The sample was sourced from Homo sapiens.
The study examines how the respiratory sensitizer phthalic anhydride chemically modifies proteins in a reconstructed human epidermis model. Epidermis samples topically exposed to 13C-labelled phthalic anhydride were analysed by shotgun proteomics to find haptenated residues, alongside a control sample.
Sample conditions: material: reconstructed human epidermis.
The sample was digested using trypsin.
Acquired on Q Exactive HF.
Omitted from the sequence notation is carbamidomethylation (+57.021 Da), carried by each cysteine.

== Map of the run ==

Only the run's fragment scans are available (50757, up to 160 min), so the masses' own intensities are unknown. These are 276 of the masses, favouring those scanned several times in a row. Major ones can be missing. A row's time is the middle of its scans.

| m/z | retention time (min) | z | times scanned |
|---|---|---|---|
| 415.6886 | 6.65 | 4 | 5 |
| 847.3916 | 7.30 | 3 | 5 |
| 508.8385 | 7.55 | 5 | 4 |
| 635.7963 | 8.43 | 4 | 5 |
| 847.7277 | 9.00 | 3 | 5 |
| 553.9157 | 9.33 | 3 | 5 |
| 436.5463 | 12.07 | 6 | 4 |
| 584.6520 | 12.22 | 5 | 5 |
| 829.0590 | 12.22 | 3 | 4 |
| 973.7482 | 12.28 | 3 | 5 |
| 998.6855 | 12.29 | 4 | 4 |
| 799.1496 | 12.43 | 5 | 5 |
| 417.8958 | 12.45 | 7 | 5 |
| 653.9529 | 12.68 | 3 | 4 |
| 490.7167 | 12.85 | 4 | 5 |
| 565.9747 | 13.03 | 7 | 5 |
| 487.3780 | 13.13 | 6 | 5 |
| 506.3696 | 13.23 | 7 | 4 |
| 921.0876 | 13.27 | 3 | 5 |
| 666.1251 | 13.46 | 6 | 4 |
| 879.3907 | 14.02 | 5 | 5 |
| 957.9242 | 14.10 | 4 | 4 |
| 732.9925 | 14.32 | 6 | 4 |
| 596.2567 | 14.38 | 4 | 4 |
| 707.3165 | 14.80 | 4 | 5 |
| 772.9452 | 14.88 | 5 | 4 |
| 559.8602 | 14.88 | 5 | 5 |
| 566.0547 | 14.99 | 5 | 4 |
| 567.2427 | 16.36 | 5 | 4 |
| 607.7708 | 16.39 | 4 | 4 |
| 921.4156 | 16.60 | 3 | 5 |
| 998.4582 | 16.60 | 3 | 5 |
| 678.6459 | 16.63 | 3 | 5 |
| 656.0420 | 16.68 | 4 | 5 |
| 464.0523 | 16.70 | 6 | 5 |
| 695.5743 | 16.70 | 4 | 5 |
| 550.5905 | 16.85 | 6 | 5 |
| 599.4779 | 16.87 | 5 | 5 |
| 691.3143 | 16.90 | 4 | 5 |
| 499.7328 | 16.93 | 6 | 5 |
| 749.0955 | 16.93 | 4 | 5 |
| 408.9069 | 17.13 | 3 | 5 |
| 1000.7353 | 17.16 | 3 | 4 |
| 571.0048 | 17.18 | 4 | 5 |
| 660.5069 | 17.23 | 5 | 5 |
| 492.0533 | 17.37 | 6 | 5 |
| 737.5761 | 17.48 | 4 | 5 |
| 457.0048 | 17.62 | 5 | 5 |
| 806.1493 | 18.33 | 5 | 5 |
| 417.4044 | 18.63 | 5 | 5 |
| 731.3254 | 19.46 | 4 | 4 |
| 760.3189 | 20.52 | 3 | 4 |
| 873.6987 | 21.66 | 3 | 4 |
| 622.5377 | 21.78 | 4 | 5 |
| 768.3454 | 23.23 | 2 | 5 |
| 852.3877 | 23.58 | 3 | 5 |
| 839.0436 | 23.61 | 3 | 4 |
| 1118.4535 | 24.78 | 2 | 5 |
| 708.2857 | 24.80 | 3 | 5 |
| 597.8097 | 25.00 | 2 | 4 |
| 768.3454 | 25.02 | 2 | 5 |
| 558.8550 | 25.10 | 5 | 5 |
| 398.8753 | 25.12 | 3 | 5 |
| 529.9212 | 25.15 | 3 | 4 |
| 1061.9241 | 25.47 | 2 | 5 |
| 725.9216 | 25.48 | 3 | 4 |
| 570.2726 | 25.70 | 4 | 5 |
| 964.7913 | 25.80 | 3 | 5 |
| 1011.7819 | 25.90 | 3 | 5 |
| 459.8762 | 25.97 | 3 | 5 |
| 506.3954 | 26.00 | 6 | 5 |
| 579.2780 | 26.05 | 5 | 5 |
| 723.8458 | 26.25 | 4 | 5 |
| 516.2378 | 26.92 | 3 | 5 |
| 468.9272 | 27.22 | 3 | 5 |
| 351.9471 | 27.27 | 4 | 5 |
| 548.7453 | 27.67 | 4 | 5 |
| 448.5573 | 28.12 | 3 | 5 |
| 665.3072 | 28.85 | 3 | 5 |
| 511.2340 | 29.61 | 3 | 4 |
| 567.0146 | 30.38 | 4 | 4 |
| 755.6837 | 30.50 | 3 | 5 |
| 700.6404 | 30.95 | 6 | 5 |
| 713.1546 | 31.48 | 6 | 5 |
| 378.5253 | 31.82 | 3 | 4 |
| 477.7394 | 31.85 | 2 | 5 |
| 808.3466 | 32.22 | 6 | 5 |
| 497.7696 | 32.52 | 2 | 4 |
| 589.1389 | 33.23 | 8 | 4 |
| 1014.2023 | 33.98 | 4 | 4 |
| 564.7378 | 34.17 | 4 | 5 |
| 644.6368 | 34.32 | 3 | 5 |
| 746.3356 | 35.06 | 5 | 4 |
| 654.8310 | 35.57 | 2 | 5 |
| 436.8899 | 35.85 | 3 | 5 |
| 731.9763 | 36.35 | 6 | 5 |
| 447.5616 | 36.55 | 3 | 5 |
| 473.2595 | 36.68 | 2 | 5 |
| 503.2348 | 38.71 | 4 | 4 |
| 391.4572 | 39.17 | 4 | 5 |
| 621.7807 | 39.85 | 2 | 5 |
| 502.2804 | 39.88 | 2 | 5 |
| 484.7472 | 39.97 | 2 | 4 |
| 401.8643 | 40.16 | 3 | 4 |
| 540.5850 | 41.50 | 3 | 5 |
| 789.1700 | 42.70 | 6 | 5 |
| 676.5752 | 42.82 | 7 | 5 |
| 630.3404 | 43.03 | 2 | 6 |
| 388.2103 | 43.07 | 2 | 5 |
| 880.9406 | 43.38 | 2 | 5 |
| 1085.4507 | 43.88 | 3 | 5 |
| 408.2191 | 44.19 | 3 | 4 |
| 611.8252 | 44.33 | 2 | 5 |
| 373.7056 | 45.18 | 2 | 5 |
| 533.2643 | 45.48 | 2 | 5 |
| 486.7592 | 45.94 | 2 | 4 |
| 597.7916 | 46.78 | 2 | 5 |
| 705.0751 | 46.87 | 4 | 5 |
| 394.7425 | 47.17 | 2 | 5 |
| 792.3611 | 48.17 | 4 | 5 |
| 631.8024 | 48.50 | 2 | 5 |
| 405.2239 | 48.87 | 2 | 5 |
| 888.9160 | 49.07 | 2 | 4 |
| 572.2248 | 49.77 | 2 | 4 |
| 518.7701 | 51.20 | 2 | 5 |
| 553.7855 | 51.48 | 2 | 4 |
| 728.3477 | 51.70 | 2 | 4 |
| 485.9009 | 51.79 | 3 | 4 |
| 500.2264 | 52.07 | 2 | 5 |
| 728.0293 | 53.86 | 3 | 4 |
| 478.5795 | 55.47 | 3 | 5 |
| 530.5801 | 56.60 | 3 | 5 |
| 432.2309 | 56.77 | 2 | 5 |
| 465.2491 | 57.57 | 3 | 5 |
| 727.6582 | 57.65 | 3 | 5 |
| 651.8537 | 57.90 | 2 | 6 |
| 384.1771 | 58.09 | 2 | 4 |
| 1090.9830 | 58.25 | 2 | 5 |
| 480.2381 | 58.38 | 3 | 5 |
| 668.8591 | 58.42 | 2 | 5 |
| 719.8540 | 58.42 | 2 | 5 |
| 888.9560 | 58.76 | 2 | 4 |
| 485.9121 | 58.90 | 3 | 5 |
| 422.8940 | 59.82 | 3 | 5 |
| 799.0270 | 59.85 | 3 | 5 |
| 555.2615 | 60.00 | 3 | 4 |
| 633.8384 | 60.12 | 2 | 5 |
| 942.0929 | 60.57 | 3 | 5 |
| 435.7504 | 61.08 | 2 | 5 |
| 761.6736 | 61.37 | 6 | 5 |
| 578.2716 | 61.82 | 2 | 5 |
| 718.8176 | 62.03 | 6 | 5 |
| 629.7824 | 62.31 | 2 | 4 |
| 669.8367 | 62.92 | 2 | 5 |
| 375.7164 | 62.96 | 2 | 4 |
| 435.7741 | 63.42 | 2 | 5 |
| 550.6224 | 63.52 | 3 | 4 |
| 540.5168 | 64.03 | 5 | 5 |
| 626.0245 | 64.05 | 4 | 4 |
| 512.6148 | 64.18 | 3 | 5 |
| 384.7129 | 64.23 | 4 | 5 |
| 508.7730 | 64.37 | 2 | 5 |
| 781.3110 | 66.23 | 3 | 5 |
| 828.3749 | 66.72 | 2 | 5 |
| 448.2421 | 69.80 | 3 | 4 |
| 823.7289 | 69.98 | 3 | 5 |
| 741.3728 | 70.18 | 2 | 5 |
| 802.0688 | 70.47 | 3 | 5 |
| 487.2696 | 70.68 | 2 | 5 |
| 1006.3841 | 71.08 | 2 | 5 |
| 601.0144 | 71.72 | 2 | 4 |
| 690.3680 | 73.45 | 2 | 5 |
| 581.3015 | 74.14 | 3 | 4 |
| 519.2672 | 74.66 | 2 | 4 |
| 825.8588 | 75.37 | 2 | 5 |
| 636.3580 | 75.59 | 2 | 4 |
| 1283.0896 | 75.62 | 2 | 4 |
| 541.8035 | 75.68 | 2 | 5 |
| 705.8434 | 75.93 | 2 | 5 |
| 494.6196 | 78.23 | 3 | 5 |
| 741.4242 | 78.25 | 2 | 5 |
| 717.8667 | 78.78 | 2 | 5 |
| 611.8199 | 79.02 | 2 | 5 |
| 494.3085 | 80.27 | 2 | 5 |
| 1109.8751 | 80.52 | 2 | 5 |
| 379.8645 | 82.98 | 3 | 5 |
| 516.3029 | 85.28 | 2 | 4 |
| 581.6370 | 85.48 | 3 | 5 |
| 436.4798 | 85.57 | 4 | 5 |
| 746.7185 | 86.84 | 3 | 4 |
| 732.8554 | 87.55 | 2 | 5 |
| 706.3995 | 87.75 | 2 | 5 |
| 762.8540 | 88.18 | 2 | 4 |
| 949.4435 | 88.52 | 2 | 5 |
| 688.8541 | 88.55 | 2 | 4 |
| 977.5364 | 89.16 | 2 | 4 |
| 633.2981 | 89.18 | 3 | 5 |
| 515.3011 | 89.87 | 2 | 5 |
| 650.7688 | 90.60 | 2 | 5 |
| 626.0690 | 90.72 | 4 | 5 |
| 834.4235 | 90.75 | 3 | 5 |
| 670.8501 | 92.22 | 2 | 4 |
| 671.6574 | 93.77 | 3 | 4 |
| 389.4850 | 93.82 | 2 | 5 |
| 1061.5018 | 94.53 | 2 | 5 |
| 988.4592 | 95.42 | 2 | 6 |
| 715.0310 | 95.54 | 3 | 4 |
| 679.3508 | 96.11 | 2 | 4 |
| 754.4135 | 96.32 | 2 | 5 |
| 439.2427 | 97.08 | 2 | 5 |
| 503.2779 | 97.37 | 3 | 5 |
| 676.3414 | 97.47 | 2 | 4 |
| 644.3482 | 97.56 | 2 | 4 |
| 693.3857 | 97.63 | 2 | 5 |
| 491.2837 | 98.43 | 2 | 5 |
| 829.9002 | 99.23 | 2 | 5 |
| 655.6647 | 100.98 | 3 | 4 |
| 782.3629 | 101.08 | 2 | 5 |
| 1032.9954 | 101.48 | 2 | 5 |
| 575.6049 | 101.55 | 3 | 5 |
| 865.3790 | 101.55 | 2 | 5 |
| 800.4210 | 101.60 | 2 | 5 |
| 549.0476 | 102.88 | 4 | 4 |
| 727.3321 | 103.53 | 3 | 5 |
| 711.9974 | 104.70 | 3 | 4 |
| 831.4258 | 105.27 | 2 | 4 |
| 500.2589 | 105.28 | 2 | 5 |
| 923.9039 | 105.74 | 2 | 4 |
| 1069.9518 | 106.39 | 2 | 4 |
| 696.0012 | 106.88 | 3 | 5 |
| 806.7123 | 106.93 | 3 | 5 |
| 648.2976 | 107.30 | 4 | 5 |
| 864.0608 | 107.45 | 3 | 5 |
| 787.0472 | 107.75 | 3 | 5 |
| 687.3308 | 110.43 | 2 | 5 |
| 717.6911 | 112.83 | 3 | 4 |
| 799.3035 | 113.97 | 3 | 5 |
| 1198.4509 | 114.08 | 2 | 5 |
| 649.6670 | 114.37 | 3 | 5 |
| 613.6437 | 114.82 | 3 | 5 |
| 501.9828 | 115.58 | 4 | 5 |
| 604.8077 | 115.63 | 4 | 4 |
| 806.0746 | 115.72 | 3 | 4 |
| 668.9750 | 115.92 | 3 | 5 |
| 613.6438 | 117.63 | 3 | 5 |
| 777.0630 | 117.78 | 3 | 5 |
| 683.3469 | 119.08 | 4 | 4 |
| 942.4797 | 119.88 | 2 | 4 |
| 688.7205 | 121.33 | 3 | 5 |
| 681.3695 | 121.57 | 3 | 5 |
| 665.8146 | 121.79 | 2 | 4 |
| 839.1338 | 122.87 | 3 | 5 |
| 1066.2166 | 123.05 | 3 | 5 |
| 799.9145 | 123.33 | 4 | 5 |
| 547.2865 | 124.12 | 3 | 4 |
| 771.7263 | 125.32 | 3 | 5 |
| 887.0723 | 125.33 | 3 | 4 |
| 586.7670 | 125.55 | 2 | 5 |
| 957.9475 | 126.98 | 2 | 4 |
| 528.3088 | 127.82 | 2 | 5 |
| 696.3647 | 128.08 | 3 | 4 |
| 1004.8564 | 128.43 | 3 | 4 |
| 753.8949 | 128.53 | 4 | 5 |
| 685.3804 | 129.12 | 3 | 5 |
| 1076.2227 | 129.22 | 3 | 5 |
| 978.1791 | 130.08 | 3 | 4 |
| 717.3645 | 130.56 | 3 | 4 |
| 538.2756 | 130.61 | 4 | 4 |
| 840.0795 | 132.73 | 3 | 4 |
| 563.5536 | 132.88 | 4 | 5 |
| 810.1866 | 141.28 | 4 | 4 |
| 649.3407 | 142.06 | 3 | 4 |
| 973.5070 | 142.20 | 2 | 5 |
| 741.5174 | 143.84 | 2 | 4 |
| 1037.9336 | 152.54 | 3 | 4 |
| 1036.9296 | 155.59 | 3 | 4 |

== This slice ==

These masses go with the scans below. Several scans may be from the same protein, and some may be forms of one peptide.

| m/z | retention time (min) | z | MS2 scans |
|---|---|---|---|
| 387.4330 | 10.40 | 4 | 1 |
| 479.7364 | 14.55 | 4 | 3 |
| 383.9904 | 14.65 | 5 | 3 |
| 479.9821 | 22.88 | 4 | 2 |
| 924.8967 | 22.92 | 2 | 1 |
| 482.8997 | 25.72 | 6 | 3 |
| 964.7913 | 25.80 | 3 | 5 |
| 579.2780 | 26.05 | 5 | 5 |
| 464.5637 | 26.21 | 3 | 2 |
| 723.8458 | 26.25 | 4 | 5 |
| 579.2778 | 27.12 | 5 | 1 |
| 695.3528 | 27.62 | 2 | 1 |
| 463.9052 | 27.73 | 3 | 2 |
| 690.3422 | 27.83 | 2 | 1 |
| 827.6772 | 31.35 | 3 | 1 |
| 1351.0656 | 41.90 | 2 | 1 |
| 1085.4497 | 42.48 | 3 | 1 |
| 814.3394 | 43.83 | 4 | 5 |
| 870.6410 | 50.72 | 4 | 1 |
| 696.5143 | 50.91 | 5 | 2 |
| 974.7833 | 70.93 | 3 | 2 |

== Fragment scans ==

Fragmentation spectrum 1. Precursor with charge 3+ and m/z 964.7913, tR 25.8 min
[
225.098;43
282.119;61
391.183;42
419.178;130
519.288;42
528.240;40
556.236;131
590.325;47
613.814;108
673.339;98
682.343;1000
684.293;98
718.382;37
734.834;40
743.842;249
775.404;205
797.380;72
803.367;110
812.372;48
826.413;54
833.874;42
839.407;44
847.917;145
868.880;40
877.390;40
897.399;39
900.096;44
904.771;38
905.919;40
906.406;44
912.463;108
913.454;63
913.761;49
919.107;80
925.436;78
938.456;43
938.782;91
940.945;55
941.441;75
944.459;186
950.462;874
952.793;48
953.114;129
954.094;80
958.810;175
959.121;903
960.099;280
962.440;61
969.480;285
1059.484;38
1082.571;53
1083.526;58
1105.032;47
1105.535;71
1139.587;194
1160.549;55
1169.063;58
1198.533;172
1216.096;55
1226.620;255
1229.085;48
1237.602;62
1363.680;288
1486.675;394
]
Shortlist:
#1 HGSHHQLQSADSSR[+0.9840]HSGIGHGQASSAVR - probable
Fragment matches:
225.098: int SH
282.119: b3
391.183: a4
419.178: b4
519.288: y5
528.240: a5
556.236: b5
590.325: y6
613.814: y13^2
673.339: y14-H2O^2
682.343: y14^2
684.293: b6
718.382: y7
775.404: y8
797.380: b7
833.874: b15^2
839.407: y17-NH3^2
847.917: y17^2
868.880: b16-NH3^2
877.390: b16^2
900.096: y26^3
912.463: y9
919.107: y27^3
925.436: b8
940.945: y19^2
941.441: y19^2 M+1
959.121: precursor-NH3^3
962.440: b18^2
969.480: y10
1059.484: b20^2
1082.571: y11
1105.032: y22^2
1105.535: y22^2 M+1
1139.587: y12
1160.549: y23-NH3^2
1169.063: y23^2
1198.533: b11
1226.620: y13
1229.085: y24-NH3^2
1237.602: y24^2
1363.680: y14

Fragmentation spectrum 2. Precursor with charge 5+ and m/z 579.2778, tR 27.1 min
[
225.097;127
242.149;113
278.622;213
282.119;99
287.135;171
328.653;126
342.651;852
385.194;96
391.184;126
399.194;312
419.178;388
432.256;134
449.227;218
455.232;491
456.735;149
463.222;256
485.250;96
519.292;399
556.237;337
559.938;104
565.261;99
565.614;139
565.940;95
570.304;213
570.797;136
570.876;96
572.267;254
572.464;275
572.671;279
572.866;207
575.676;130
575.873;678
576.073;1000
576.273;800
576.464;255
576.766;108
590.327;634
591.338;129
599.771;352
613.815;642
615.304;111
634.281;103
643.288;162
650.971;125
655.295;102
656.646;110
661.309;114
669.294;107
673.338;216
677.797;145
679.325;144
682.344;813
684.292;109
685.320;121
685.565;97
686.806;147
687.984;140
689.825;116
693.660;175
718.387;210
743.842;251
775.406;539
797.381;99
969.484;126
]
Same neutral mass as scan 1, in a different charge state. The peaks in common include scan 1's b7, y5, y6, y7, y8, y10, y13^2 and y14^2.
Shortlist:
#1 HGSHHQLQSADSSR[+0.9840]HSGIGHGQASSAVR - probable
Fragment matches:
225.097: int SH
242.149: int QL
278.622: b5^2
282.119: b3
287.135: int QSA
342.651: b6^2
391.184: a4
399.194: b7^2
419.178: b4
432.256: y4
455.232: y14^3
456.735: y9^2
463.222: b8^2
485.250: y10^2
519.292: y5
556.237: b5
565.614: y17^3
570.304: y12^2
575.676: precursor-H2O^5
575.873: precursor-NH3^5
576.073: precursor-NH3^5 M+1
576.273: precursor-NH3^5 M+2
590.327: y6
599.771: b11^2
613.815: y13^2
634.281: b12-H2O^2
643.288: b12^2
656.646: y20^3
673.338: y14-H2O^2
677.797: b13-H2O^2
682.344: y14^2
684.292: b6
686.806: b13^2
718.387: y7
775.406: y8
797.381: b7
969.484: y10

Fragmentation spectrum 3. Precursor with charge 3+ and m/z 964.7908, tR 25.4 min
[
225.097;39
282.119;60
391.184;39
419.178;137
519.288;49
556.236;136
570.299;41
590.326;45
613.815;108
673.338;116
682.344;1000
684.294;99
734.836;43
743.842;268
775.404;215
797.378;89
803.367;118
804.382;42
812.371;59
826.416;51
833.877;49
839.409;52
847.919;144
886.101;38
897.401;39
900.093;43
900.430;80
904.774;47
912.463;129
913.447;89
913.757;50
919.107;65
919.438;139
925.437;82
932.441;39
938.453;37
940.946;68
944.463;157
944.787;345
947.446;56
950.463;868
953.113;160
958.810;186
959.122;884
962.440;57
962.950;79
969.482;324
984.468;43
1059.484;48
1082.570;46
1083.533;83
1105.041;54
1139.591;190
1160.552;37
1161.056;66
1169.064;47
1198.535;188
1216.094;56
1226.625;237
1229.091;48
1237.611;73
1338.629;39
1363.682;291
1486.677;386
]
The same precursor as scan 1 and at about the same time. Recurring here: that scan's y14, y14^2, y17^2, y19^2, y22^2, y23^2, y26^3 and y27^3.
Shortlist:
#1 HGSHHQLQSADSSR[+0.9840]HSGIGHGQASSAVR - probable
Fragment matches:
225.097: int SH
282.119: b3
391.184: a4
419.178: b4
519.288: y5
556.236: b5
570.299: y12^2
590.326: y6
613.815: y13^2
673.338: y14-H2O^2
682.344: y14^2
684.294: b6
775.404: y8
797.378: b7
833.877: b15^2
839.409: y17-NH3^2
847.919: y17^2
900.093: y26^3
900.430: y26^3 M+1
912.463: y9
919.107: y27^3
919.438: y27^3 M+1
925.437: b8
932.441: y19-NH3^2
940.946: y19^2
959.122: precursor-NH3^3
962.440: b18^2
962.950: b18^2 M+1
969.482: y10
984.468: y20^2
1059.484: b20^2
1082.570: y11
1105.041: y22^2
1139.591: y12
1160.552: y23-NH3^2
1161.056: y23-NH3^2 M+1
1169.064: y23^2
1198.535: b11
1226.625: y13
1229.091: y24-NH3^2
1363.682: y14

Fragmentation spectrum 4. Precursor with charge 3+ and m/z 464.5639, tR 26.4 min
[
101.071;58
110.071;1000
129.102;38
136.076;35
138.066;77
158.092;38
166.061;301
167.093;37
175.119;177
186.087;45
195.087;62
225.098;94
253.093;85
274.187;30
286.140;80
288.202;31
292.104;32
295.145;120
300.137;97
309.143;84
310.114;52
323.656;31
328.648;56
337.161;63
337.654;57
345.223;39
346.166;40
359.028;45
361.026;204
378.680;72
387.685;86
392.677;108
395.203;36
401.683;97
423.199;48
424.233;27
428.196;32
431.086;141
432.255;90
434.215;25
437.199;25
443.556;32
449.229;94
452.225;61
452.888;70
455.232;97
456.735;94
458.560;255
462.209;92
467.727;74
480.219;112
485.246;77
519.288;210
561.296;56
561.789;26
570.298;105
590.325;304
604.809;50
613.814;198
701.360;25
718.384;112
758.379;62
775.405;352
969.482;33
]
Relative to scan 3, the neutral mass is about 1500.68 Da lighter. Shared peaks include scan 3's y5, y6, y8, y10, y12^2 and y13^2. Moved by the same mass, divided by the ion's charge: that scan's b20^2 to 309.143 (b6^2 here).
Shortlist:
#1 [+27.9949]-HSGIGHGQASSAVR - probable
Fragment matches:
101.071: immonium Q
110.071: immonium H
138.066: a1
158.092: y1-NH3
166.061: b1
167.093: int GH-CO
175.119: y1
186.087: int GQ
195.087: int GH
225.098: a2
253.093: b2
274.187: y2
292.104: b3-H2O
300.137: b6-H2O^2
309.143: b6^2
310.114: b3
328.648: b7-H2O^2
337.654: b7^2
345.223: y3
392.677: b8-H2O^2
395.203: a4
401.683: b8^2
423.199: b4
428.196: b9-H2O^2
432.255: y4
437.199: b9^2
452.225: a5
456.735: y9^2
458.560: precursor-H2O^3
462.209: b5-H2O
480.219: b5
485.246: y10^2
519.288: y5
561.296: y12-H2O^2
561.789: y12-NH3^2
570.298: y12^2
590.325: y6
604.809: y13-H2O^2
613.814: y13^2
701.360: y7-NH3
718.384: y7
758.379: y8-NH3
775.405: y8
969.482: y10

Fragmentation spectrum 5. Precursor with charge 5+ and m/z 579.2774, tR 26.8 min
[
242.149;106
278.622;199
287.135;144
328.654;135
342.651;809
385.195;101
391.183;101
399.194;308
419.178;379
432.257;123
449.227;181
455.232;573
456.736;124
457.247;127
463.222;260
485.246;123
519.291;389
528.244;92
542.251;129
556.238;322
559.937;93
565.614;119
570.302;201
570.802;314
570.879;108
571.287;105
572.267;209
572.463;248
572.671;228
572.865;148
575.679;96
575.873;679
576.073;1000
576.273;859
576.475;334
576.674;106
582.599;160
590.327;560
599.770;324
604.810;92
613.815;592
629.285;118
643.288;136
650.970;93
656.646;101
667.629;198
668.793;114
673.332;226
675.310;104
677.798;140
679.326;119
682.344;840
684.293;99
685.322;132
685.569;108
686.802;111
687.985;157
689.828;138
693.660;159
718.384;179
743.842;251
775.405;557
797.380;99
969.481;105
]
The same neutral mass as scan 3, in a different charge state. Recurring here: scan 3's b7, y5, y6, y8, y10, y12^2, y13^2 and y14^2.
Shortlist:
#1 HGSHHQLQSADSSR[+0.9840]HSGIGHGQASSAVR - probable
Fragment matches:
242.149: int QL
278.622: b5^2
287.135: int QSA
342.651: b6^2
391.183: a4
399.194: b7^2
419.178: b4
432.257: y4
455.232: y14^3
456.736: y9^2
463.222: b8^2
485.246: y10^2
519.291: y5
528.244: a5
556.238: b5
565.614: y17^3
570.302: y12^2
575.679: precursor-H2O^5
575.873: precursor-NH3^5
576.073: precursor-NH3^5 M+1
576.273: precursor-NH3^5 M+2
576.475: precursor-NH3^5 M+3
590.327: y6
599.770: b11^2
604.810: y13-H2O^2
613.815: y13^2
643.288: b12^2
656.646: y20^3
673.332: y14-H2O^2
677.798: b13-H2O^2
682.344: y14^2
684.293: b6
686.802: b13^2
718.384: y7
775.405: y8
797.380: b7
969.481: y10

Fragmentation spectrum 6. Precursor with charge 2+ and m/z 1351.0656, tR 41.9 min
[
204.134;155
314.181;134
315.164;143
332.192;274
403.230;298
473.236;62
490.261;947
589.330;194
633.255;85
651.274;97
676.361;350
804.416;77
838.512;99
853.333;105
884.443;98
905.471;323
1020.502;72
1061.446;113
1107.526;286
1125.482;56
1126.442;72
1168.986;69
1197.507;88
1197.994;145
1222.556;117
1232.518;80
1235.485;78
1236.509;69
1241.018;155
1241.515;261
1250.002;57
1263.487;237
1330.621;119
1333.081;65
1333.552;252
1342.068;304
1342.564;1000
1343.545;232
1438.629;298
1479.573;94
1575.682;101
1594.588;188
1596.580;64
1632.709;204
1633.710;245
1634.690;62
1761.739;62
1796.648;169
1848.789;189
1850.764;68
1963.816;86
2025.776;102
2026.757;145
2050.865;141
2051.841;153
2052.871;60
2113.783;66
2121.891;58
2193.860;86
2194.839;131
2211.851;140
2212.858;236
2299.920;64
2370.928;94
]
Shortlist:
#1 GYSGSQASDSEGHSEDSDTQSVSAQGK - secure
Fragment matches:
204.134: y2
314.181: y3-H2O
315.164: y3-NH3
332.192: y3
403.230: y4
473.236: y5-NH3
490.261: y5
589.330: y6
633.255: b7-H2O
651.274: b7
676.361: y7
804.416: y8
853.333: b9
905.471: y9
1020.502: y10
1061.446: y21^2
1107.526: y11
1125.482: y22^2
1126.442: b12
1168.986: y23^2
1197.507: y24^2
1222.556: y12
1232.518: y25-NH3^2
1235.485: a13
1241.018: y25^2
1241.515: y25^2 M+1
1263.487: b13
1342.068: precursor-H2O^2
1438.629: y14
1479.573: b15
1575.682: y15
1594.588: b16
1632.709: y16
1633.710: y16 M+1
1761.739: y17
1796.648: b18
1848.789: y18
1963.816: y19
2025.776: b20
2050.865: y20
2121.891: y21
2193.860: b22-H2O
2194.839: b22-NH3
2211.851: b22
2212.858: b22 M+1

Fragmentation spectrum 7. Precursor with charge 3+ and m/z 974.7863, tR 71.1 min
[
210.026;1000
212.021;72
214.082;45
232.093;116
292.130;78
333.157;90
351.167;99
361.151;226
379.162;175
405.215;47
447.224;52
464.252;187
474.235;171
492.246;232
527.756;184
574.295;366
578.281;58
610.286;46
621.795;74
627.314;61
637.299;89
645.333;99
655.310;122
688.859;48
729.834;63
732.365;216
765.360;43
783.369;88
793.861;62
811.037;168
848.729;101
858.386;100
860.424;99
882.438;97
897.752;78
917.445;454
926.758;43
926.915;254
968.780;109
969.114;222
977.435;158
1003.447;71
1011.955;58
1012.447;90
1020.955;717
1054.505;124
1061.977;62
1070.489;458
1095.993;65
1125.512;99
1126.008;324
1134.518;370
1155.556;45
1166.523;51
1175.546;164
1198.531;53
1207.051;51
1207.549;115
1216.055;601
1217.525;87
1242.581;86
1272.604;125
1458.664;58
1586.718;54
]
Shortlist:
#1 SGSFLYQVSTHEQSESTHGQSAPSTGGR - probable
Fragment matches:
214.082: b3-H2O
232.093: b3
292.130: int YQ
351.167: a4
361.151: b4-H2O
379.162: b4
405.215: int LYQ
464.252: a5
474.235: b5-H2O
492.246: b5
527.756: y11^2
574.295: y6
578.281: y12^2
621.795: y13^2
627.314: a6
637.299: b6-H2O
645.333: y7
655.310: b6
729.834: y15^2
732.365: y8
765.360: b7-H2O
783.369: b7
793.861: y16^2
858.386: y17^2
860.424: y9
882.438: b8
897.752: y25^3
917.445: y10
926.758: y26^3
926.915: y18^2
968.780: precursor-H2O^3
969.114: precursor-NH3^3
977.435: y19^2
1003.447: b18^2
1011.955: y20-H2O^2
1012.447: y20-NH3^2
1020.955: y20^2
1054.505: y11
1061.977: y21-NH3^2
1070.489: y21^2
1095.993: b20^2
1125.512: y22-H2O^2
1126.008: y22-NH3^2
1134.518: y22^2
1155.556: y12
1207.051: y23-H2O^2
1207.549: y23-H2O^2 M+1
1216.055: y23^2
1242.581: y13
1458.664: y15
1586.718: y16

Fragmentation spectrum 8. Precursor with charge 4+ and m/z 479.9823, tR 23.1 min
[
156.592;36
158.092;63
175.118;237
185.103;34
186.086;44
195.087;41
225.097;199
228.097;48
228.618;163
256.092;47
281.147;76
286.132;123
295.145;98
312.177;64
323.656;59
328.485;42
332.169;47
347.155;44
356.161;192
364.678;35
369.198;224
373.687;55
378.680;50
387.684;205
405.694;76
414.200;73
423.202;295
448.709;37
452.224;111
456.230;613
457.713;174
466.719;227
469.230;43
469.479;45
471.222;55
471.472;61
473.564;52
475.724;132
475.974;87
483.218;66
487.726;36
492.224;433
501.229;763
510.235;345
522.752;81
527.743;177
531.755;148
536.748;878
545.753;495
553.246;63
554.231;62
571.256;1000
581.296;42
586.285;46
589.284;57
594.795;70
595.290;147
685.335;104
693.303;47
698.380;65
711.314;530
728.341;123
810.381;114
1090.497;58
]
Shortlist:
#1 HSGIGHGQASSAVR[+0.9840]DSGHR - probable
Fragment matches:
156.592: y2^2
158.092: y1-NH3
175.118: y1
185.103: y3^2
186.086: int GQ
195.087: int GH
225.097: b2
228.618: y4^2
286.132: y5^2
295.145: b6^2
312.177: y2
323.656: b7^2
356.161: y6-NH3^2
364.678: y6^2
369.198: y3
378.680: b8-H2O^2
387.684: b8^2
405.694: y7-NH3^2
414.200: b9-H2O^2
423.202: b9^2
452.224: b5
456.230: y4
457.713: b10-H2O^2
466.719: b10^2
475.724: precursor-NH3^4
475.974: precursor-NH3^4 M+1
501.229: b11-H2O^2
510.235: b11^2
536.748: b12-H2O^2
545.753: b12^2
553.246: y5-H2O
554.231: y5-NH3
571.256: y5
586.285: b13-H2O^2
589.284: b6
595.290: b13^2
711.314: y6-NH3
728.341: y6
810.381: y7-NH3
1090.497: b12

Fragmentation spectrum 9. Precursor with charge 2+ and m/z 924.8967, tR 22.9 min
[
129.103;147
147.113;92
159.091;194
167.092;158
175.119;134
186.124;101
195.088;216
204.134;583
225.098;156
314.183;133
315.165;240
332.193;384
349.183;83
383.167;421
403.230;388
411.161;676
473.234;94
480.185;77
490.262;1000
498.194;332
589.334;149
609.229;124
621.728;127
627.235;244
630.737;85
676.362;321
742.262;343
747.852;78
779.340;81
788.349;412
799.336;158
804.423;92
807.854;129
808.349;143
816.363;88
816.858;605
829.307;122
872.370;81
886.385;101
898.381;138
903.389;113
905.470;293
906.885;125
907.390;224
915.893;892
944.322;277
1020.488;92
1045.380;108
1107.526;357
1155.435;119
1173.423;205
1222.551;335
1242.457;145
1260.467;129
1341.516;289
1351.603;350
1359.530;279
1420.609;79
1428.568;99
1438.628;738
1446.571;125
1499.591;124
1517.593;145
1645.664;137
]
Compared with scan 6, the neutral mass is about 852.34 Da lighter. Shared peaks include that scan's y6, y7, y8, y9, y10, y11, y12 and y14. Moved by the same mass: that scan's b15 to 627.235 (b6 here), b16 to 742.262 (b7 here), b18 to 944.322 (b9 here), b20 to 1173.423 (b11 here), b22 to 1359.530 (b13 here).
Shortlist:
#1 SEGHSEDSDTQSVSAQGK - secure
Fragment matches:
129.103: y1-H2O
147.113: y1
167.092: int GH-CO
186.124: y2-H2O
195.088: int GH
204.134: y2
225.098: int HS
314.183: y3-H2O
315.165: y3-NH3
332.193: y3
383.167: a4
403.230: y4
411.161: b4
473.234: y5-NH3
480.185: b5-H2O
490.262: y5
498.194: b5
589.334: y6
609.229: b6-H2O
621.728: b12-H2O^2
627.235: b6
630.737: b12^2
676.362: y7
742.262: b7
779.340: y15-H2O^2
788.349: y15^2
804.423: y8
807.854: y16-H2O^2
808.349: y16-NH3^2
816.858: y16^2
829.307: b8
872.370: y17-H2O^2
905.470: y9
915.893: precursor-H2O^2
944.322: b9
1020.488: y10
1045.380: b10
1107.526: y11
1173.423: b11
1222.551: y12
1242.457: b12-H2O
1260.467: b12
1341.516: b13-H2O
1351.603: y13
1359.530: b13
1420.609: y14-H2O
1428.568: b14-H2O
1438.628: y14
1446.571: b14
1499.591: b15-H2O
1517.593: b15
1645.664: b16

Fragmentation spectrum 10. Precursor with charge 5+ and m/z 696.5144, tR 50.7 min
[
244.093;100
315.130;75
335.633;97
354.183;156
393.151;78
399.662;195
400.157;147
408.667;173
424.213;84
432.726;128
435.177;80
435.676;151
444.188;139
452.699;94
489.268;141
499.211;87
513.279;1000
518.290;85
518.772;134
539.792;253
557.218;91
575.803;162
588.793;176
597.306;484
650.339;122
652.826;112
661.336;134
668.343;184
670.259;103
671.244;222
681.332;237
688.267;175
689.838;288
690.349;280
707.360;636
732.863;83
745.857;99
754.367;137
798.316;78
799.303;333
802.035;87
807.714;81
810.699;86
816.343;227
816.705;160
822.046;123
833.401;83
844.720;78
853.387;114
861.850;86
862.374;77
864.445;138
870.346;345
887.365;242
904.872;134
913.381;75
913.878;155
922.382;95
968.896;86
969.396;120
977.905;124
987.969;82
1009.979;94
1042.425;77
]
Shortlist:
#1 QGSHYDQAQDSSRHSASQEGQ[+0.9840]DTIRGHPGPSR isolated at M+1 - probable
Fragment matches:
244.093: int DQ
315.130: int DQA
335.633: b6-H2O^2
354.183: y7^2
393.151: b4-NH3
399.662: b7-H2O^2
400.157: b7-NH3^2
408.667: b7^2
435.177: b8-H2O^2
435.676: b8-NH3^2
444.188: b8^2
499.211: b9-H2O^2
513.279: y5
557.218: b10-NH3^2
650.339: y6
652.826: y12-NH3^2
661.336: y12^2
670.259: b6-H2O
671.244: b6-NH3
681.332: y13-NH3^2
688.267: b6
707.360: y7
745.857: y14-NH3^2
754.367: y14^2
798.316: b7-H2O
799.303: b7-NH3
870.346: b8-NH3
887.365: b8
913.381: b17-NH3^2
913.878: b17-NH3^2 M+1

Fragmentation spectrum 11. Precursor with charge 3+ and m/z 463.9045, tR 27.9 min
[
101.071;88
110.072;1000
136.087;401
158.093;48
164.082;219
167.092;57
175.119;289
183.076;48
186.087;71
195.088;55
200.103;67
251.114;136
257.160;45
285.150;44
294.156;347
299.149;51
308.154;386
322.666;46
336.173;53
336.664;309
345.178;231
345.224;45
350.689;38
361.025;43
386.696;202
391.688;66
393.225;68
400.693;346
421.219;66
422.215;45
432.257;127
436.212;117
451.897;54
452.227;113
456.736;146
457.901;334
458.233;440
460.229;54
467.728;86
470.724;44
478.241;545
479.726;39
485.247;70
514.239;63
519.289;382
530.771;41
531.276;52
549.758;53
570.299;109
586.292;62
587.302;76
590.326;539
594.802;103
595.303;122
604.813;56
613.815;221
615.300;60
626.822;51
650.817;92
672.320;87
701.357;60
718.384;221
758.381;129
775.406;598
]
Against scan 4, this peptide measures about 1.98 Da lighter. The peaks in common include that scan's y5, y6, y7, y8, y9^2, y10^2, y12^2 and y13^2. Shifted by that mass, divided by the ion's charge: scan 4's b1 to 164.082, b2 to 251.114, b4 to 421.219, b5 to 478.241, b6^2 to 308.154.
Shortlist:
#1 [+26.0157]-HSGIGHGQASSAVR - probable
Fragment matches:
101.071: immonium Q
110.072: immonium H
136.087: a1
158.093: y1-NH3
164.082: b1
167.092: int GH-CO
175.119: y1
186.087: int GQ
195.088: int GH
200.103: int QA
251.114: b2
257.160: y2-NH3
299.149: b6-H2O^2
308.154: b6^2
336.664: b7^2
345.178: int SSAV
345.224: y3
350.689: y7-H2O^2
391.688: b8-H2O^2
393.225: a4
400.693: b8^2
421.219: b4
432.257: y4
436.212: b9^2
456.736: y9^2
457.901: precursor-H2O^3
458.233: precursor-NH3^3
460.229: b5-H2O
470.724: b10-H2O^2
478.241: b5
479.726: b10^2
485.247: y10^2
514.239: b11-H2O^2
519.289: y5
549.758: b12-H2O^2
570.299: y12^2
587.302: a6
590.326: y6
604.813: y13-H2O^2
613.815: y13^2
615.300: b6
672.320: b7
701.357: y7-NH3
718.384: y7
758.381: y8-NH3
775.406: y8

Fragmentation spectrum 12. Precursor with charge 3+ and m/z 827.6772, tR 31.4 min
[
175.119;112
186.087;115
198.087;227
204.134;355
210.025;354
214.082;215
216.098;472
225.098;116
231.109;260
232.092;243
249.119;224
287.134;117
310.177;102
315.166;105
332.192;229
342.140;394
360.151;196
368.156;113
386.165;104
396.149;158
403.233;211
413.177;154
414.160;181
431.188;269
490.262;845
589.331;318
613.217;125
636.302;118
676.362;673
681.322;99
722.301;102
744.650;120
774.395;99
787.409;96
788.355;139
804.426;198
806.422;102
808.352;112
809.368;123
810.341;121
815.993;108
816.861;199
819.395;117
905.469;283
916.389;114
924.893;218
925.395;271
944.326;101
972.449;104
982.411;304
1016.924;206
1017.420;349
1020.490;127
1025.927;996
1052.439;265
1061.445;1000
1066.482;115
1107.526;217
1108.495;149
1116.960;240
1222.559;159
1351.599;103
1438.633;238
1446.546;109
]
Compared with scan 6, the neutral mass is about 220.11 Da lighter. Shared peaks include scan 6's y7, y8, y9, y10, y11, y12, y14 and y21^2.
Shortlist:
#1 SGSQASDSEGHSEDSDTQSVSAQGK - secure
Fragment matches:
186.087: int QG
198.087: int SQ-H2O
204.134: y2
214.082: b3-H2O
216.098: int SQ
225.098: int HS
232.092: b3
287.134: int SQA
315.166: y3-NH3
332.192: y3
342.140: b4-H2O
360.151: b4
403.233: y4
413.177: b5-H2O
414.160: b5-NH3
431.188: b5
490.262: y5
589.331: y6
676.362: y7
788.355: y15^2
804.426: y8
808.352: y16-NH3^2
816.861: y16^2
905.469: y9
916.389: y18-NH3^2
924.893: y18^2
925.395: y18^2 M+1
982.411: y19^2
1016.924: y20-H2O^2
1017.420: y20-NH3^2
1020.490: y10
1025.927: y20^2
1052.439: y21-H2O^2
1061.445: y21^2
1107.526: y11
1116.960: y22-NH3^2
1222.559: y12
1351.599: y13
1438.633: y14

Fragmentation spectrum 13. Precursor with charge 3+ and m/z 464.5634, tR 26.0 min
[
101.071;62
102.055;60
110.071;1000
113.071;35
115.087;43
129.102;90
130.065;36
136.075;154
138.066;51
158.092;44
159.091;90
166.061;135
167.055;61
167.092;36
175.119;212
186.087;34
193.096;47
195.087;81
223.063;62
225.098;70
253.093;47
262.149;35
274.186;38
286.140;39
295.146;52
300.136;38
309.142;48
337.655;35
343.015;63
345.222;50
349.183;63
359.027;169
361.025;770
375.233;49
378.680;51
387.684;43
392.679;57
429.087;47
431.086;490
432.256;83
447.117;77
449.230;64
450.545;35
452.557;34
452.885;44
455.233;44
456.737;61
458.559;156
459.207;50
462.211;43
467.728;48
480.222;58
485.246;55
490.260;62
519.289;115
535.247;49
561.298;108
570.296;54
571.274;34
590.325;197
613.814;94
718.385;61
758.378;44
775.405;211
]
The same precursor as scan 4 and at about the same time. The peaks in common include that scan's y5, y6, y7, y8, y9^2, y10^2, y12^2 and y13^2.
Shortlist:
#1 [+27.9949]-HSGIGHGQASSAVR - probable
Fragment matches:
101.071: immonium Q
110.071: immonium H
138.066: a1
158.092: y1-NH3
166.061: b1
167.092: int GH-CO
175.119: y1
186.087: int GQ
195.087: int GH
225.098: a2
253.093: b2
274.186: y2
300.136: b6-H2O^2
309.142: b6^2
337.655: b7^2
345.222: y3
392.679: b8-H2O^2
432.256: y4
456.737: y9^2
458.559: precursor-H2O^3
462.211: b5-H2O
480.222: b5
485.246: y10^2
519.289: y5
561.298: y12-H2O^2
570.296: y12^2
590.325: y6
613.814: y13^2
718.385: y7
758.378: y8-NH3
775.405: y8

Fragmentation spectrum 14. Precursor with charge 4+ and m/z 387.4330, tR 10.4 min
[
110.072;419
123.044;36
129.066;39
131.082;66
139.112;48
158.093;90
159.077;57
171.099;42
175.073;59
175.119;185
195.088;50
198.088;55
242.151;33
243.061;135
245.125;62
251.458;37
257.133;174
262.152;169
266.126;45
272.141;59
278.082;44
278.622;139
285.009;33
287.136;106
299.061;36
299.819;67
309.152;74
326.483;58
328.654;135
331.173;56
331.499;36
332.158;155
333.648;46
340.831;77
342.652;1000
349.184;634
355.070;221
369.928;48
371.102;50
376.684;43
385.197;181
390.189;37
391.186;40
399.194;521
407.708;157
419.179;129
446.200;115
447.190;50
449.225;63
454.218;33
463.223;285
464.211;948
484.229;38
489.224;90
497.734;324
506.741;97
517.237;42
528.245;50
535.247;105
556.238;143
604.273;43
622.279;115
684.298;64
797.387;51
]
Against scan 3, the neutral mass is about 1345.65 Da lighter. The peaks in common include scan 3's b4, b5, b6 and b7.
Shortlist:
#1 HGSHHQLQSADSSR - secure
Fragment matches:
110.072: immonium H
131.082: int SA-CO
158.093: y1-NH3
159.077: int SA
175.073: int SS
175.119: y1
195.088: b2
242.151: int QL
245.125: y2-NH3
262.152: y2
266.126: int HQ
278.622: b5^2
287.136: int QSA
309.152: b8^3
331.173: y3-H2O
332.158: y3-NH3
333.648: b6-H2O^2
342.652: b6^2
349.184: y3
390.189: b7-H2O^2
391.186: a4
399.194: b7^2
419.179: b4
446.200: y4-H2O
454.218: b8-H2O^2
463.223: b8^2
464.211: y4
497.734: b9-H2O^2
506.741: b9^2
517.237: y5-H2O
528.245: a5
535.247: y5
556.238: b5
604.273: y6-H2O
622.279: y6
684.298: b6
797.387: b7

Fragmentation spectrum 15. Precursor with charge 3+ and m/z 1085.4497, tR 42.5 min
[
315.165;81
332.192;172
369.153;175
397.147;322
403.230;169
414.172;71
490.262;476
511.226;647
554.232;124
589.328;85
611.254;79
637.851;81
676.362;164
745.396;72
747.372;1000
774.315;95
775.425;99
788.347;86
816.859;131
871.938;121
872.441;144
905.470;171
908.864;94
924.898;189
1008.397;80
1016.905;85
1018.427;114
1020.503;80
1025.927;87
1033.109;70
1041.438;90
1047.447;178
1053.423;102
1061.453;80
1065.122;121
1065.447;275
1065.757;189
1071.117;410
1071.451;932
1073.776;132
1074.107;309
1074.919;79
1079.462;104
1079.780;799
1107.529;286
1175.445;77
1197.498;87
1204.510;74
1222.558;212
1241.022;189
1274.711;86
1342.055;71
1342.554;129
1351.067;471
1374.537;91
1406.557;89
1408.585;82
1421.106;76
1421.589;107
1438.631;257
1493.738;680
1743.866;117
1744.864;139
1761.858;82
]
Against scan 6, the neutral mass is about 553.21 Da heavier. Shared peaks include scan 6's y9, y10, y11, y12, y14, y21^2, y24^2 and y25^2. Moved by the same mass: scan 6's b7 to 1204.510 (b12 here), b9 to 1406.557 (b14 here).
Shortlist:
#1 DSGHR[+0.9840]GYSGSQASDSEGHSEDSDTQSVSAQGK - probable
Fragment matches:
315.165: y3-NH3
332.192: y3
369.153: a4
397.147: b4
403.230: y4
490.262: y5
554.232: b5
589.328: y6
611.254: b6
676.362: y7
774.315: b7
788.347: y15^2
816.859: y16^2
905.470: y9
908.864: b18^2
924.898: y18^2
1016.905: b20^2
1020.503: y10
1025.927: y20^2
1061.453: y21^2
1079.780: precursor-NH3^3
1107.529: y11
1175.445: b23^2
1197.498: y24^2
1204.510: b12
1222.558: y12
1241.022: y25^2
1342.055: y27-H2O^2
1342.554: y27-NH3^2
1351.067: y27^2
1374.537: b27-NH3^2
1406.557: b14
1438.631: y14

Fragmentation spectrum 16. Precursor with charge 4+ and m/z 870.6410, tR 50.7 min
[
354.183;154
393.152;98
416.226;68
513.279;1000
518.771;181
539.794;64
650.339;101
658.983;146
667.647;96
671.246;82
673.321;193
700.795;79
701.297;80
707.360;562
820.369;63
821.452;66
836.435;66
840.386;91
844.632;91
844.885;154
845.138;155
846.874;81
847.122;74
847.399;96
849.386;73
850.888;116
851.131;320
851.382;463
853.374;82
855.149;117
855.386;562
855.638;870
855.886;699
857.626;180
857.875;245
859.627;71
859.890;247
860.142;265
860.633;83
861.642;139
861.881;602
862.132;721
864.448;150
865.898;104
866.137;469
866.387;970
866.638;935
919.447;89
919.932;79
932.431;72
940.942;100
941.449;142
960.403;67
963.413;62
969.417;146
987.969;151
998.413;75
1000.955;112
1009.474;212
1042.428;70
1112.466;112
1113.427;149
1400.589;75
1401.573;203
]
Shortlist:
#1 QGSHYDQAQDSSRHSASQ[+0.9840]EGQDTIRGHPGPSR isolated at M+2 - outside chance
#2 QGSHYDQAQDSSRHSASQEGQ[+0.9840]DTIRGHPGPSR isolated at M+2 - outside chance
Fragment matches (first sequence):
354.183: y7^2
393.152: b4-NH3
416.226: y4
513.279: y5
650.339: y6
671.246: b6-NH3
673.321: y19^3
707.360: y7
932.431: y18-NH3^2
940.942: y18^2
941.449: y18^2 M+1
1000.955: y19-NH3^2
1009.474: y19^2
1042.428: b19-NH3^2
1113.427: b10-NH3

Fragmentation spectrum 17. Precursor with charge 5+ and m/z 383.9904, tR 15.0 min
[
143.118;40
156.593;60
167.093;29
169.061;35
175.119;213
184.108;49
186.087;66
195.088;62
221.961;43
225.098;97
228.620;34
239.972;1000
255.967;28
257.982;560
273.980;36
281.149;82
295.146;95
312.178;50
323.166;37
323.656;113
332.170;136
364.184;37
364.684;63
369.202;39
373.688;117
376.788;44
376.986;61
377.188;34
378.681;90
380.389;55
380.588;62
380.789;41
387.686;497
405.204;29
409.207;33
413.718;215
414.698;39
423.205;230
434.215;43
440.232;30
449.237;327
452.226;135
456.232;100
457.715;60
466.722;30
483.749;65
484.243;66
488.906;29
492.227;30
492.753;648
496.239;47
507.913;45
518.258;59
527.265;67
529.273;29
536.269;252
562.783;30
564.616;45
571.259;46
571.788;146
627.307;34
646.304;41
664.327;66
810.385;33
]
Against scan 8, this peptide measures about 0.98 Da lighter. Shared peaks include scan 8's b10^2, y1, y2, y2^2, y3, y4, y4^2 and y5. Shifted by that mass, divided by the ion's charge: that scan's y6^2 to 364.184.
Shortlist:
#1 HSGIGHGQASSAVRDSGHR - secure
Fragment matches:
156.593: y2^2
167.093: int GH-CO
175.119: y1
186.087: int GQ
195.088: int GH
225.098: b2
228.620: y4^2
295.146: b6^2
312.178: y2
323.656: b7^2
364.184: y6^2
369.202: y3
378.681: b8-H2O^2
380.389: precursor-H2O^5
380.588: precursor-NH3^5
380.789: precursor-NH3^5 M+1
387.686: b8^2
405.204: y7-NH3^2
413.718: y7^2
423.205: b9^2
434.215: b5-H2O
440.232: y8-H2O^2
449.237: y8^2
452.226: b5
456.232: y4
457.715: b10-H2O^2
466.722: b10^2
483.749: y9-H2O^2
484.243: y9-NH3^2
488.906: y14^3
492.753: y9^2
507.913: y15^3
527.265: y10-H2O^2
536.269: y10^2
562.783: y11-H2O^2
564.616: y17^3
571.259: y5
571.788: y11^2
627.307: y12-NH3^2
646.304: b7
664.327: y13^2

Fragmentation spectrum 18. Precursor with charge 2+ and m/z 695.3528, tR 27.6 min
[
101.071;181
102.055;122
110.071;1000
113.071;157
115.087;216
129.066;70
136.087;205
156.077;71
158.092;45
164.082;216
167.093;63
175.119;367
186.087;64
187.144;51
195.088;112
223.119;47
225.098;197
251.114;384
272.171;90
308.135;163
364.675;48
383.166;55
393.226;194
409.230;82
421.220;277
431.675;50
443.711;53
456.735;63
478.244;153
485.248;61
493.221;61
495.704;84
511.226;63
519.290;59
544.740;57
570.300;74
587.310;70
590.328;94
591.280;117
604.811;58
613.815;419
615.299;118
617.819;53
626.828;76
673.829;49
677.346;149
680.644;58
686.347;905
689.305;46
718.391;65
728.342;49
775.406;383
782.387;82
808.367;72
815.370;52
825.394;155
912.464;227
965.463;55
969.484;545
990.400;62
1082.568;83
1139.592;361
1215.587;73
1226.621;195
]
Same neutral mass as scan 11, at another charge and at about the same time. The peaks in common include that scan's y1, y5, y6, y8, y9^2, y10^2, y12^2 and y13^2.
Shortlist:
#1 [+26.0157]-HSGIGHGQASSAVR - probable
Fragment matches:
101.071: immonium Q
110.071: immonium H
136.087: a1
158.092: y1-NH3
164.082: b1
167.093: int GH-CO
175.119: y1
186.087: int GQ
195.088: int GH
223.119: a2
251.114: b2
308.135: b3
393.226: a4
421.220: b4
456.735: y9^2
478.244: b5
485.248: y10^2
519.290: y5
570.300: y12^2
590.328: y6
604.811: y13-H2O^2
613.815: y13^2
615.299: b6
686.347: precursor-H2O^2
775.406: y8
912.464: y9
969.484: y10
1082.568: y11
1139.592: y12
1215.587: b13
1226.621: y13

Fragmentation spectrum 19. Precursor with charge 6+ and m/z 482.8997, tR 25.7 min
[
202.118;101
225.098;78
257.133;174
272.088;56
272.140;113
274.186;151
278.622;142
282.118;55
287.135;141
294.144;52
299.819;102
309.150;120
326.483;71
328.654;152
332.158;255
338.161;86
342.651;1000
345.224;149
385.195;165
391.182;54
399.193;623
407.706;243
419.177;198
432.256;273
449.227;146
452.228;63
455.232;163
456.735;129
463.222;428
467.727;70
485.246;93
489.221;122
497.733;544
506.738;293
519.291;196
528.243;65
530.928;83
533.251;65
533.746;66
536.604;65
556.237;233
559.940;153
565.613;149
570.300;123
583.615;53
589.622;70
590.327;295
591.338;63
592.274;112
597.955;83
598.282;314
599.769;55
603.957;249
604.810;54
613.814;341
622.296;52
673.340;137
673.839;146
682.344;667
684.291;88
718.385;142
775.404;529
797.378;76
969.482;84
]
The same neutral mass as scan 2, at another charge. Shared peaks include that scan's y9^2, y10, y10^2, y12^2, y13^2, y14^2, y14^3 and y17^3.
Shortlist:
#1 HGSHHQLQSADSSR[+0.9840]HSGIGHGQASSAVR - probable
Fragment matches:
225.098: int SH
274.186: y2
278.622: b5^2
282.118: b3
287.135: int QSA
309.150: b8^3
332.158: int SSR[+0.9840]
338.161: b9^3
342.651: b6^2
345.224: y3
391.182: a4
399.193: b7^2
419.177: b4
432.256: y4
455.232: y14^3
456.735: y9^2
463.222: b8^2
485.246: y10^2
497.733: b9-H2O^2
506.738: b9^2
519.291: y5
528.243: a5
533.251: b10-H2O^2
533.746: b10-NH3^2
536.604: y16^3
556.237: b5
565.613: y17^3
570.300: y12^2
590.327: y6
599.769: b11^2
603.957: y18^3
604.810: y13-H2O^2
613.814: y13^2
673.340: y14-H2O^2
673.839: y14-H2O^2 M+1
682.344: y14^2
684.291: b6
718.385: y7
775.404: y8
797.378: b7
969.482: y10

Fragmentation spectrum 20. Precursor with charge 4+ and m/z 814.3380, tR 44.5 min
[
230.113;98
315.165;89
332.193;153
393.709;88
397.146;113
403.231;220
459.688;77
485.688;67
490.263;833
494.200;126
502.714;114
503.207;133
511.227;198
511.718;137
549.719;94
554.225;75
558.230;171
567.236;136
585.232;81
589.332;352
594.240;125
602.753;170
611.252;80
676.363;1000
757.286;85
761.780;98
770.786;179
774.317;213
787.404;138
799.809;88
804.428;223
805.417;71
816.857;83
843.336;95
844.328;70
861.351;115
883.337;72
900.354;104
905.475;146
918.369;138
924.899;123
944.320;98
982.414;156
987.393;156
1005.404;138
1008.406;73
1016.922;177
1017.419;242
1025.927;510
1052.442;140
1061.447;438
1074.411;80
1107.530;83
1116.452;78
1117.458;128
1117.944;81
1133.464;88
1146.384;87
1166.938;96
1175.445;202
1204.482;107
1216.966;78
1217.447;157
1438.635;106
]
The same neutral mass as scan 15, in a different charge state, but 2 min later. The peaks in common include that scan's y7, y9, y11, y14, y16^2, y18^2, y20^2 and y21^2.
Shortlist:
#1 DSGHR[+0.9840]GYSGSQASDSEGHSEDSDTQSVSAQGK - probable
Fragment matches:
230.113: int TQ
315.165: y3-NH3
332.193: y3
393.709: y8-H2O^2
397.146: b4
403.231: y4
459.688: b9^2
490.263: y5
494.200: b10-H2O^2
503.207: b10^2
558.230: b11-H2O^2
567.236: b11^2
589.332: y6
594.240: b12-NH3^2
602.753: b12^2
611.252: b6
676.363: y7
757.286: b7-NH3
774.317: b7
787.404: y8-NH3
804.428: y8
816.857: y16^2
843.336: b8-H2O
844.328: b8-NH3
861.351: b8
900.354: b9-H2O
905.475: y9
918.369: b9
924.899: y18^2
982.414: y19^2
987.393: b10-H2O
1005.404: b10
1016.922: y20-H2O^2
1017.419: y20-NH3^2
1025.927: y20^2
1052.442: y21-H2O^2
1061.447: y21^2
1074.411: b21^2
1107.530: y11
1133.464: b11
1166.938: b23-NH3^2
1175.445: b23^2
1216.966: b24-H2O^2
1217.447: b24-NH3^2
1438.635: y14

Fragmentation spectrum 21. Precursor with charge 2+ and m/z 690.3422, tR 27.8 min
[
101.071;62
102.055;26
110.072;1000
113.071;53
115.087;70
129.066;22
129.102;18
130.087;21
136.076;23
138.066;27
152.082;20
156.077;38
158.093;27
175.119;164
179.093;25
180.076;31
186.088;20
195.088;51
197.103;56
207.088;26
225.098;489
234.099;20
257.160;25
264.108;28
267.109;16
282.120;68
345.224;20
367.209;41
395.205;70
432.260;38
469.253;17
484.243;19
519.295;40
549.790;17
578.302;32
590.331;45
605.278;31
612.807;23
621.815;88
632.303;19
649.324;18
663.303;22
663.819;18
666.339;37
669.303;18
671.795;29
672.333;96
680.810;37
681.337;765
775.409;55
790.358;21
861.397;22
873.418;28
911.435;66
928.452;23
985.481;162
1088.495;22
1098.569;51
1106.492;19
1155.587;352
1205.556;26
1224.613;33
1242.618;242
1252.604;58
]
Compared with scan 18, this peptide measures about 10.02 Da lighter. Recurring here: scan 18's y1, y5, y6 and y8. Shifted by that mass: scan 18's b6 to 605.278, b13 to 1205.556.
Shortlist:
#1 HSGIGH[+15.9949]GQASSAVR - probable
Fragment matches:
101.071: immonium Q
110.072: immonium H
158.093: y1-NH3
175.119: y1
186.088: int GQ
197.103: a2
207.088: b2-H2O
225.098: b2
257.160: y2-NH3
264.108: b3-H2O
282.120: b3
345.224: y3
367.209: a4
395.205: b4
432.260: y4
484.243: y10-H2O^2
519.295: y5
549.790: y11^2
578.302: y12^2
590.331: y6
605.278: b6
612.807: y13-H2O^2
621.815: y13^2
681.337: precursor-H2O^2
775.409: y8
790.358: b8
861.397: b9
911.435: y9-NH3
928.452: y9
985.481: y10
1088.495: b12-H2O
1098.569: y11
1106.492: b12
1155.587: y12
1205.556: b13
1224.613: y13-H2O
1242.618: y13

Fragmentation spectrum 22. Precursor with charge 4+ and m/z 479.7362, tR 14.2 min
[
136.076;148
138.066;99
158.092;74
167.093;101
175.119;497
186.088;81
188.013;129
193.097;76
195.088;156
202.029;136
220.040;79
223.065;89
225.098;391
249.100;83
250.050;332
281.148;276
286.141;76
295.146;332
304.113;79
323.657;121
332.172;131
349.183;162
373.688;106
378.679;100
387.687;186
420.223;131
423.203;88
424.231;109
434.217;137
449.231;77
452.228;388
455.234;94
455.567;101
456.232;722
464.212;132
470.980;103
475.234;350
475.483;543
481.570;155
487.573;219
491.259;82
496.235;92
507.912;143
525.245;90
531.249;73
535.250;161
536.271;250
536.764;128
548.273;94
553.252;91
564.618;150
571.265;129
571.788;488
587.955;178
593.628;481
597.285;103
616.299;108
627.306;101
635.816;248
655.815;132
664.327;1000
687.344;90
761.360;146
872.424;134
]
The same neutral mass as scan 17, in a different charge state. The peaks in common include that scan's y1, y4, y5, y10^2, y11^2, y13^2, y15^3 and y17^3.
Shortlist:
#1 HSGIGHGQASSAVRDSGHR - secure
Fragment matches:
158.092: y1-NH3
167.093: int GH-CO
175.119: y1
186.088: int GQ
195.088: int GH
225.098: b2
286.141: b6-H2O^2
295.146: b6^2
323.657: b7^2
378.679: b8-H2O^2
387.687: b8^2
423.203: b9^2
424.231: a5
434.217: b5-H2O
452.228: b5
456.232: y4
475.234: precursor-H2O^4
475.483: precursor-NH3^4
487.573: b15^3
507.912: y15^3
536.271: y10^2
553.252: y5-H2O
564.618: y17^3
571.265: y5
571.788: y11^2
593.628: y18^3
627.306: y12-NH3^2
635.816: y12^2
655.815: y13-NH3^2
664.327: y13^2
761.360: y15^2

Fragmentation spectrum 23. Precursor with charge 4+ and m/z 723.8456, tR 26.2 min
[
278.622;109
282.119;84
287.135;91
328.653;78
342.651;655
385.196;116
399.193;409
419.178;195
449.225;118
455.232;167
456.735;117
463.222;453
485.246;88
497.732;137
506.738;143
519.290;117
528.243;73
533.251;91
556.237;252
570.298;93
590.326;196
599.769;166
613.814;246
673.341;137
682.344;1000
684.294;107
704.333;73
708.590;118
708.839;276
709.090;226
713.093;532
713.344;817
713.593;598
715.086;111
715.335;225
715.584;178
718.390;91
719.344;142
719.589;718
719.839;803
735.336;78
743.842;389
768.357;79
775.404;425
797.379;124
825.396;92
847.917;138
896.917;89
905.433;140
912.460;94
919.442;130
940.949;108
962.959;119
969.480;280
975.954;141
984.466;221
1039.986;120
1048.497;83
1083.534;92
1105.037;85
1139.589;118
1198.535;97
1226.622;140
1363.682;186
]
Same neutral mass as scan 2, in a different charge state. The peaks in common include that scan's y8, y9^2, y10, y10^2, y12^2, y13^2, y14^2 and y14^3.
Shortlist:
#1 HGSHHQLQSADSSR[+0.9840]HSGIGHGQASSAVR - probable
Fragment matches:
278.622: b5^2
282.119: b3
287.135: int QSA
342.651: b6^2
399.193: b7^2
419.178: b4
455.232: y14^3
456.735: y9^2
463.222: b8^2
485.246: y10^2
497.732: b9-H2O^2
506.738: b9^2
519.290: y5
528.243: a5
533.251: b10-H2O^2
556.237: b5
570.298: y12^2
590.326: y6
599.769: b11^2
613.814: y13^2
673.341: y14-H2O^2
682.344: y14^2
684.294: b6
718.390: y7
719.344: precursor-H2O^4
719.589: precursor-NH3^4
719.839: precursor-NH3^4 M+1
768.357: b22^3
775.404: y8
797.379: b7
825.396: y24^3
847.917: y17^2
896.917: y18-NH3^2
905.433: y18^2
912.460: y9
940.949: y19^2
969.480: y10
975.954: y20-NH3^2
984.466: y20^2
1039.986: y21-NH3^2
1048.497: y21^2
1105.037: y22^2
1139.589: y12
1198.535: b11
1226.622: y13
1363.682: y14

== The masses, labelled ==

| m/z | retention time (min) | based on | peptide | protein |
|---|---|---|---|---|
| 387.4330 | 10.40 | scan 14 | HGSHHQLQSADSSR | FLG |
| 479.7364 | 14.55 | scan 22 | HSGIGHGQASSAVRDSGHR | FLG |
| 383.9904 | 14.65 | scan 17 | HSGIGHGQASSAVRDSGHR | FLG |
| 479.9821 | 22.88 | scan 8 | HSGIGHGQASSAVR[+0.9840]DSGHR | FLG |
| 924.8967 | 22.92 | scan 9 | SEGHSEDSDTQSVSAQGK | FLG |
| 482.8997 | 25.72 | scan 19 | HGSHHQLQSADSSR[+0.9840]HSGIGHGQASSAVR | FLG |
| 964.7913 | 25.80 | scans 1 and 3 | HGSHHQLQSADSSR[+0.9840]HSGIGHGQASSAVR | FLG |
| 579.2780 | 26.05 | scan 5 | HGSHHQLQSADSSR[+0.9840]HSGIGHGQASSAVR | FLG |
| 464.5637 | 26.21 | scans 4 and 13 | [+27.9949]-HSGIGHGQASSAVR | FLG |
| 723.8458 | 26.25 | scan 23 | HGSHHQLQSADSSR[+0.9840]HSGIGHGQASSAVR | FLG |
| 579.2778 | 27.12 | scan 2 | HGSHHQLQSADSSR[+0.9840]HSGIGHGQASSAVR | FLG |
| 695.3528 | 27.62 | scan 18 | [+26.0157]-HSGIGHGQASSAVR | FLG |
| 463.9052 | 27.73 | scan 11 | [+26.0157]-HSGIGHGQASSAVR | FLG |
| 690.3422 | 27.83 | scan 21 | HSGIGH[+15.9949]GQASSAVR | FLG |
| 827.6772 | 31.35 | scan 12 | SGSQASDSEGHSEDSDTQSVSAQGK | FLG |
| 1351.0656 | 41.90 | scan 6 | GYSGSQASDSEGHSEDSDTQSVSAQGK | FLG |
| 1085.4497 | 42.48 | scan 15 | DSGHR[+0.9840]GYSGSQASDSEGHSEDSDTQSVSAQGK | FLG |
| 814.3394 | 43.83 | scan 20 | DSGHR[+0.9840]GYSGSQASDSEGHSEDSDTQSVSAQGK | FLG |
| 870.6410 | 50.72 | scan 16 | QGSHYDQAQDSSRHSASQ[+0.9840]EGQDTIRGHPGPSR isolated at M+2 (only a guess) | FLG, if the peptide is right |
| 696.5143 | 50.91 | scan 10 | QGSHYDQAQDSSRHSASQEGQ[+0.9840]DTIRGHPGPSR isolated at M+1 | FLG |
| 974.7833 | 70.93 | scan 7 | SGSFLYQVSTHEQSESTHGQSAPSTGGR | FLG |

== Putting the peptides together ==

- Scans 1, 2, 3, 4, 5, 6, 7, 8, 9, 10, 11, 12, 13, 14, 15, 17, 18, 19, 20, 21, 22 and 23: 10 peptides of Filaggrin (FLG, P20930). These scans cover residues 2005-2064 and 2087-2146 of its 4061 residues. Scan 16 may belong here too.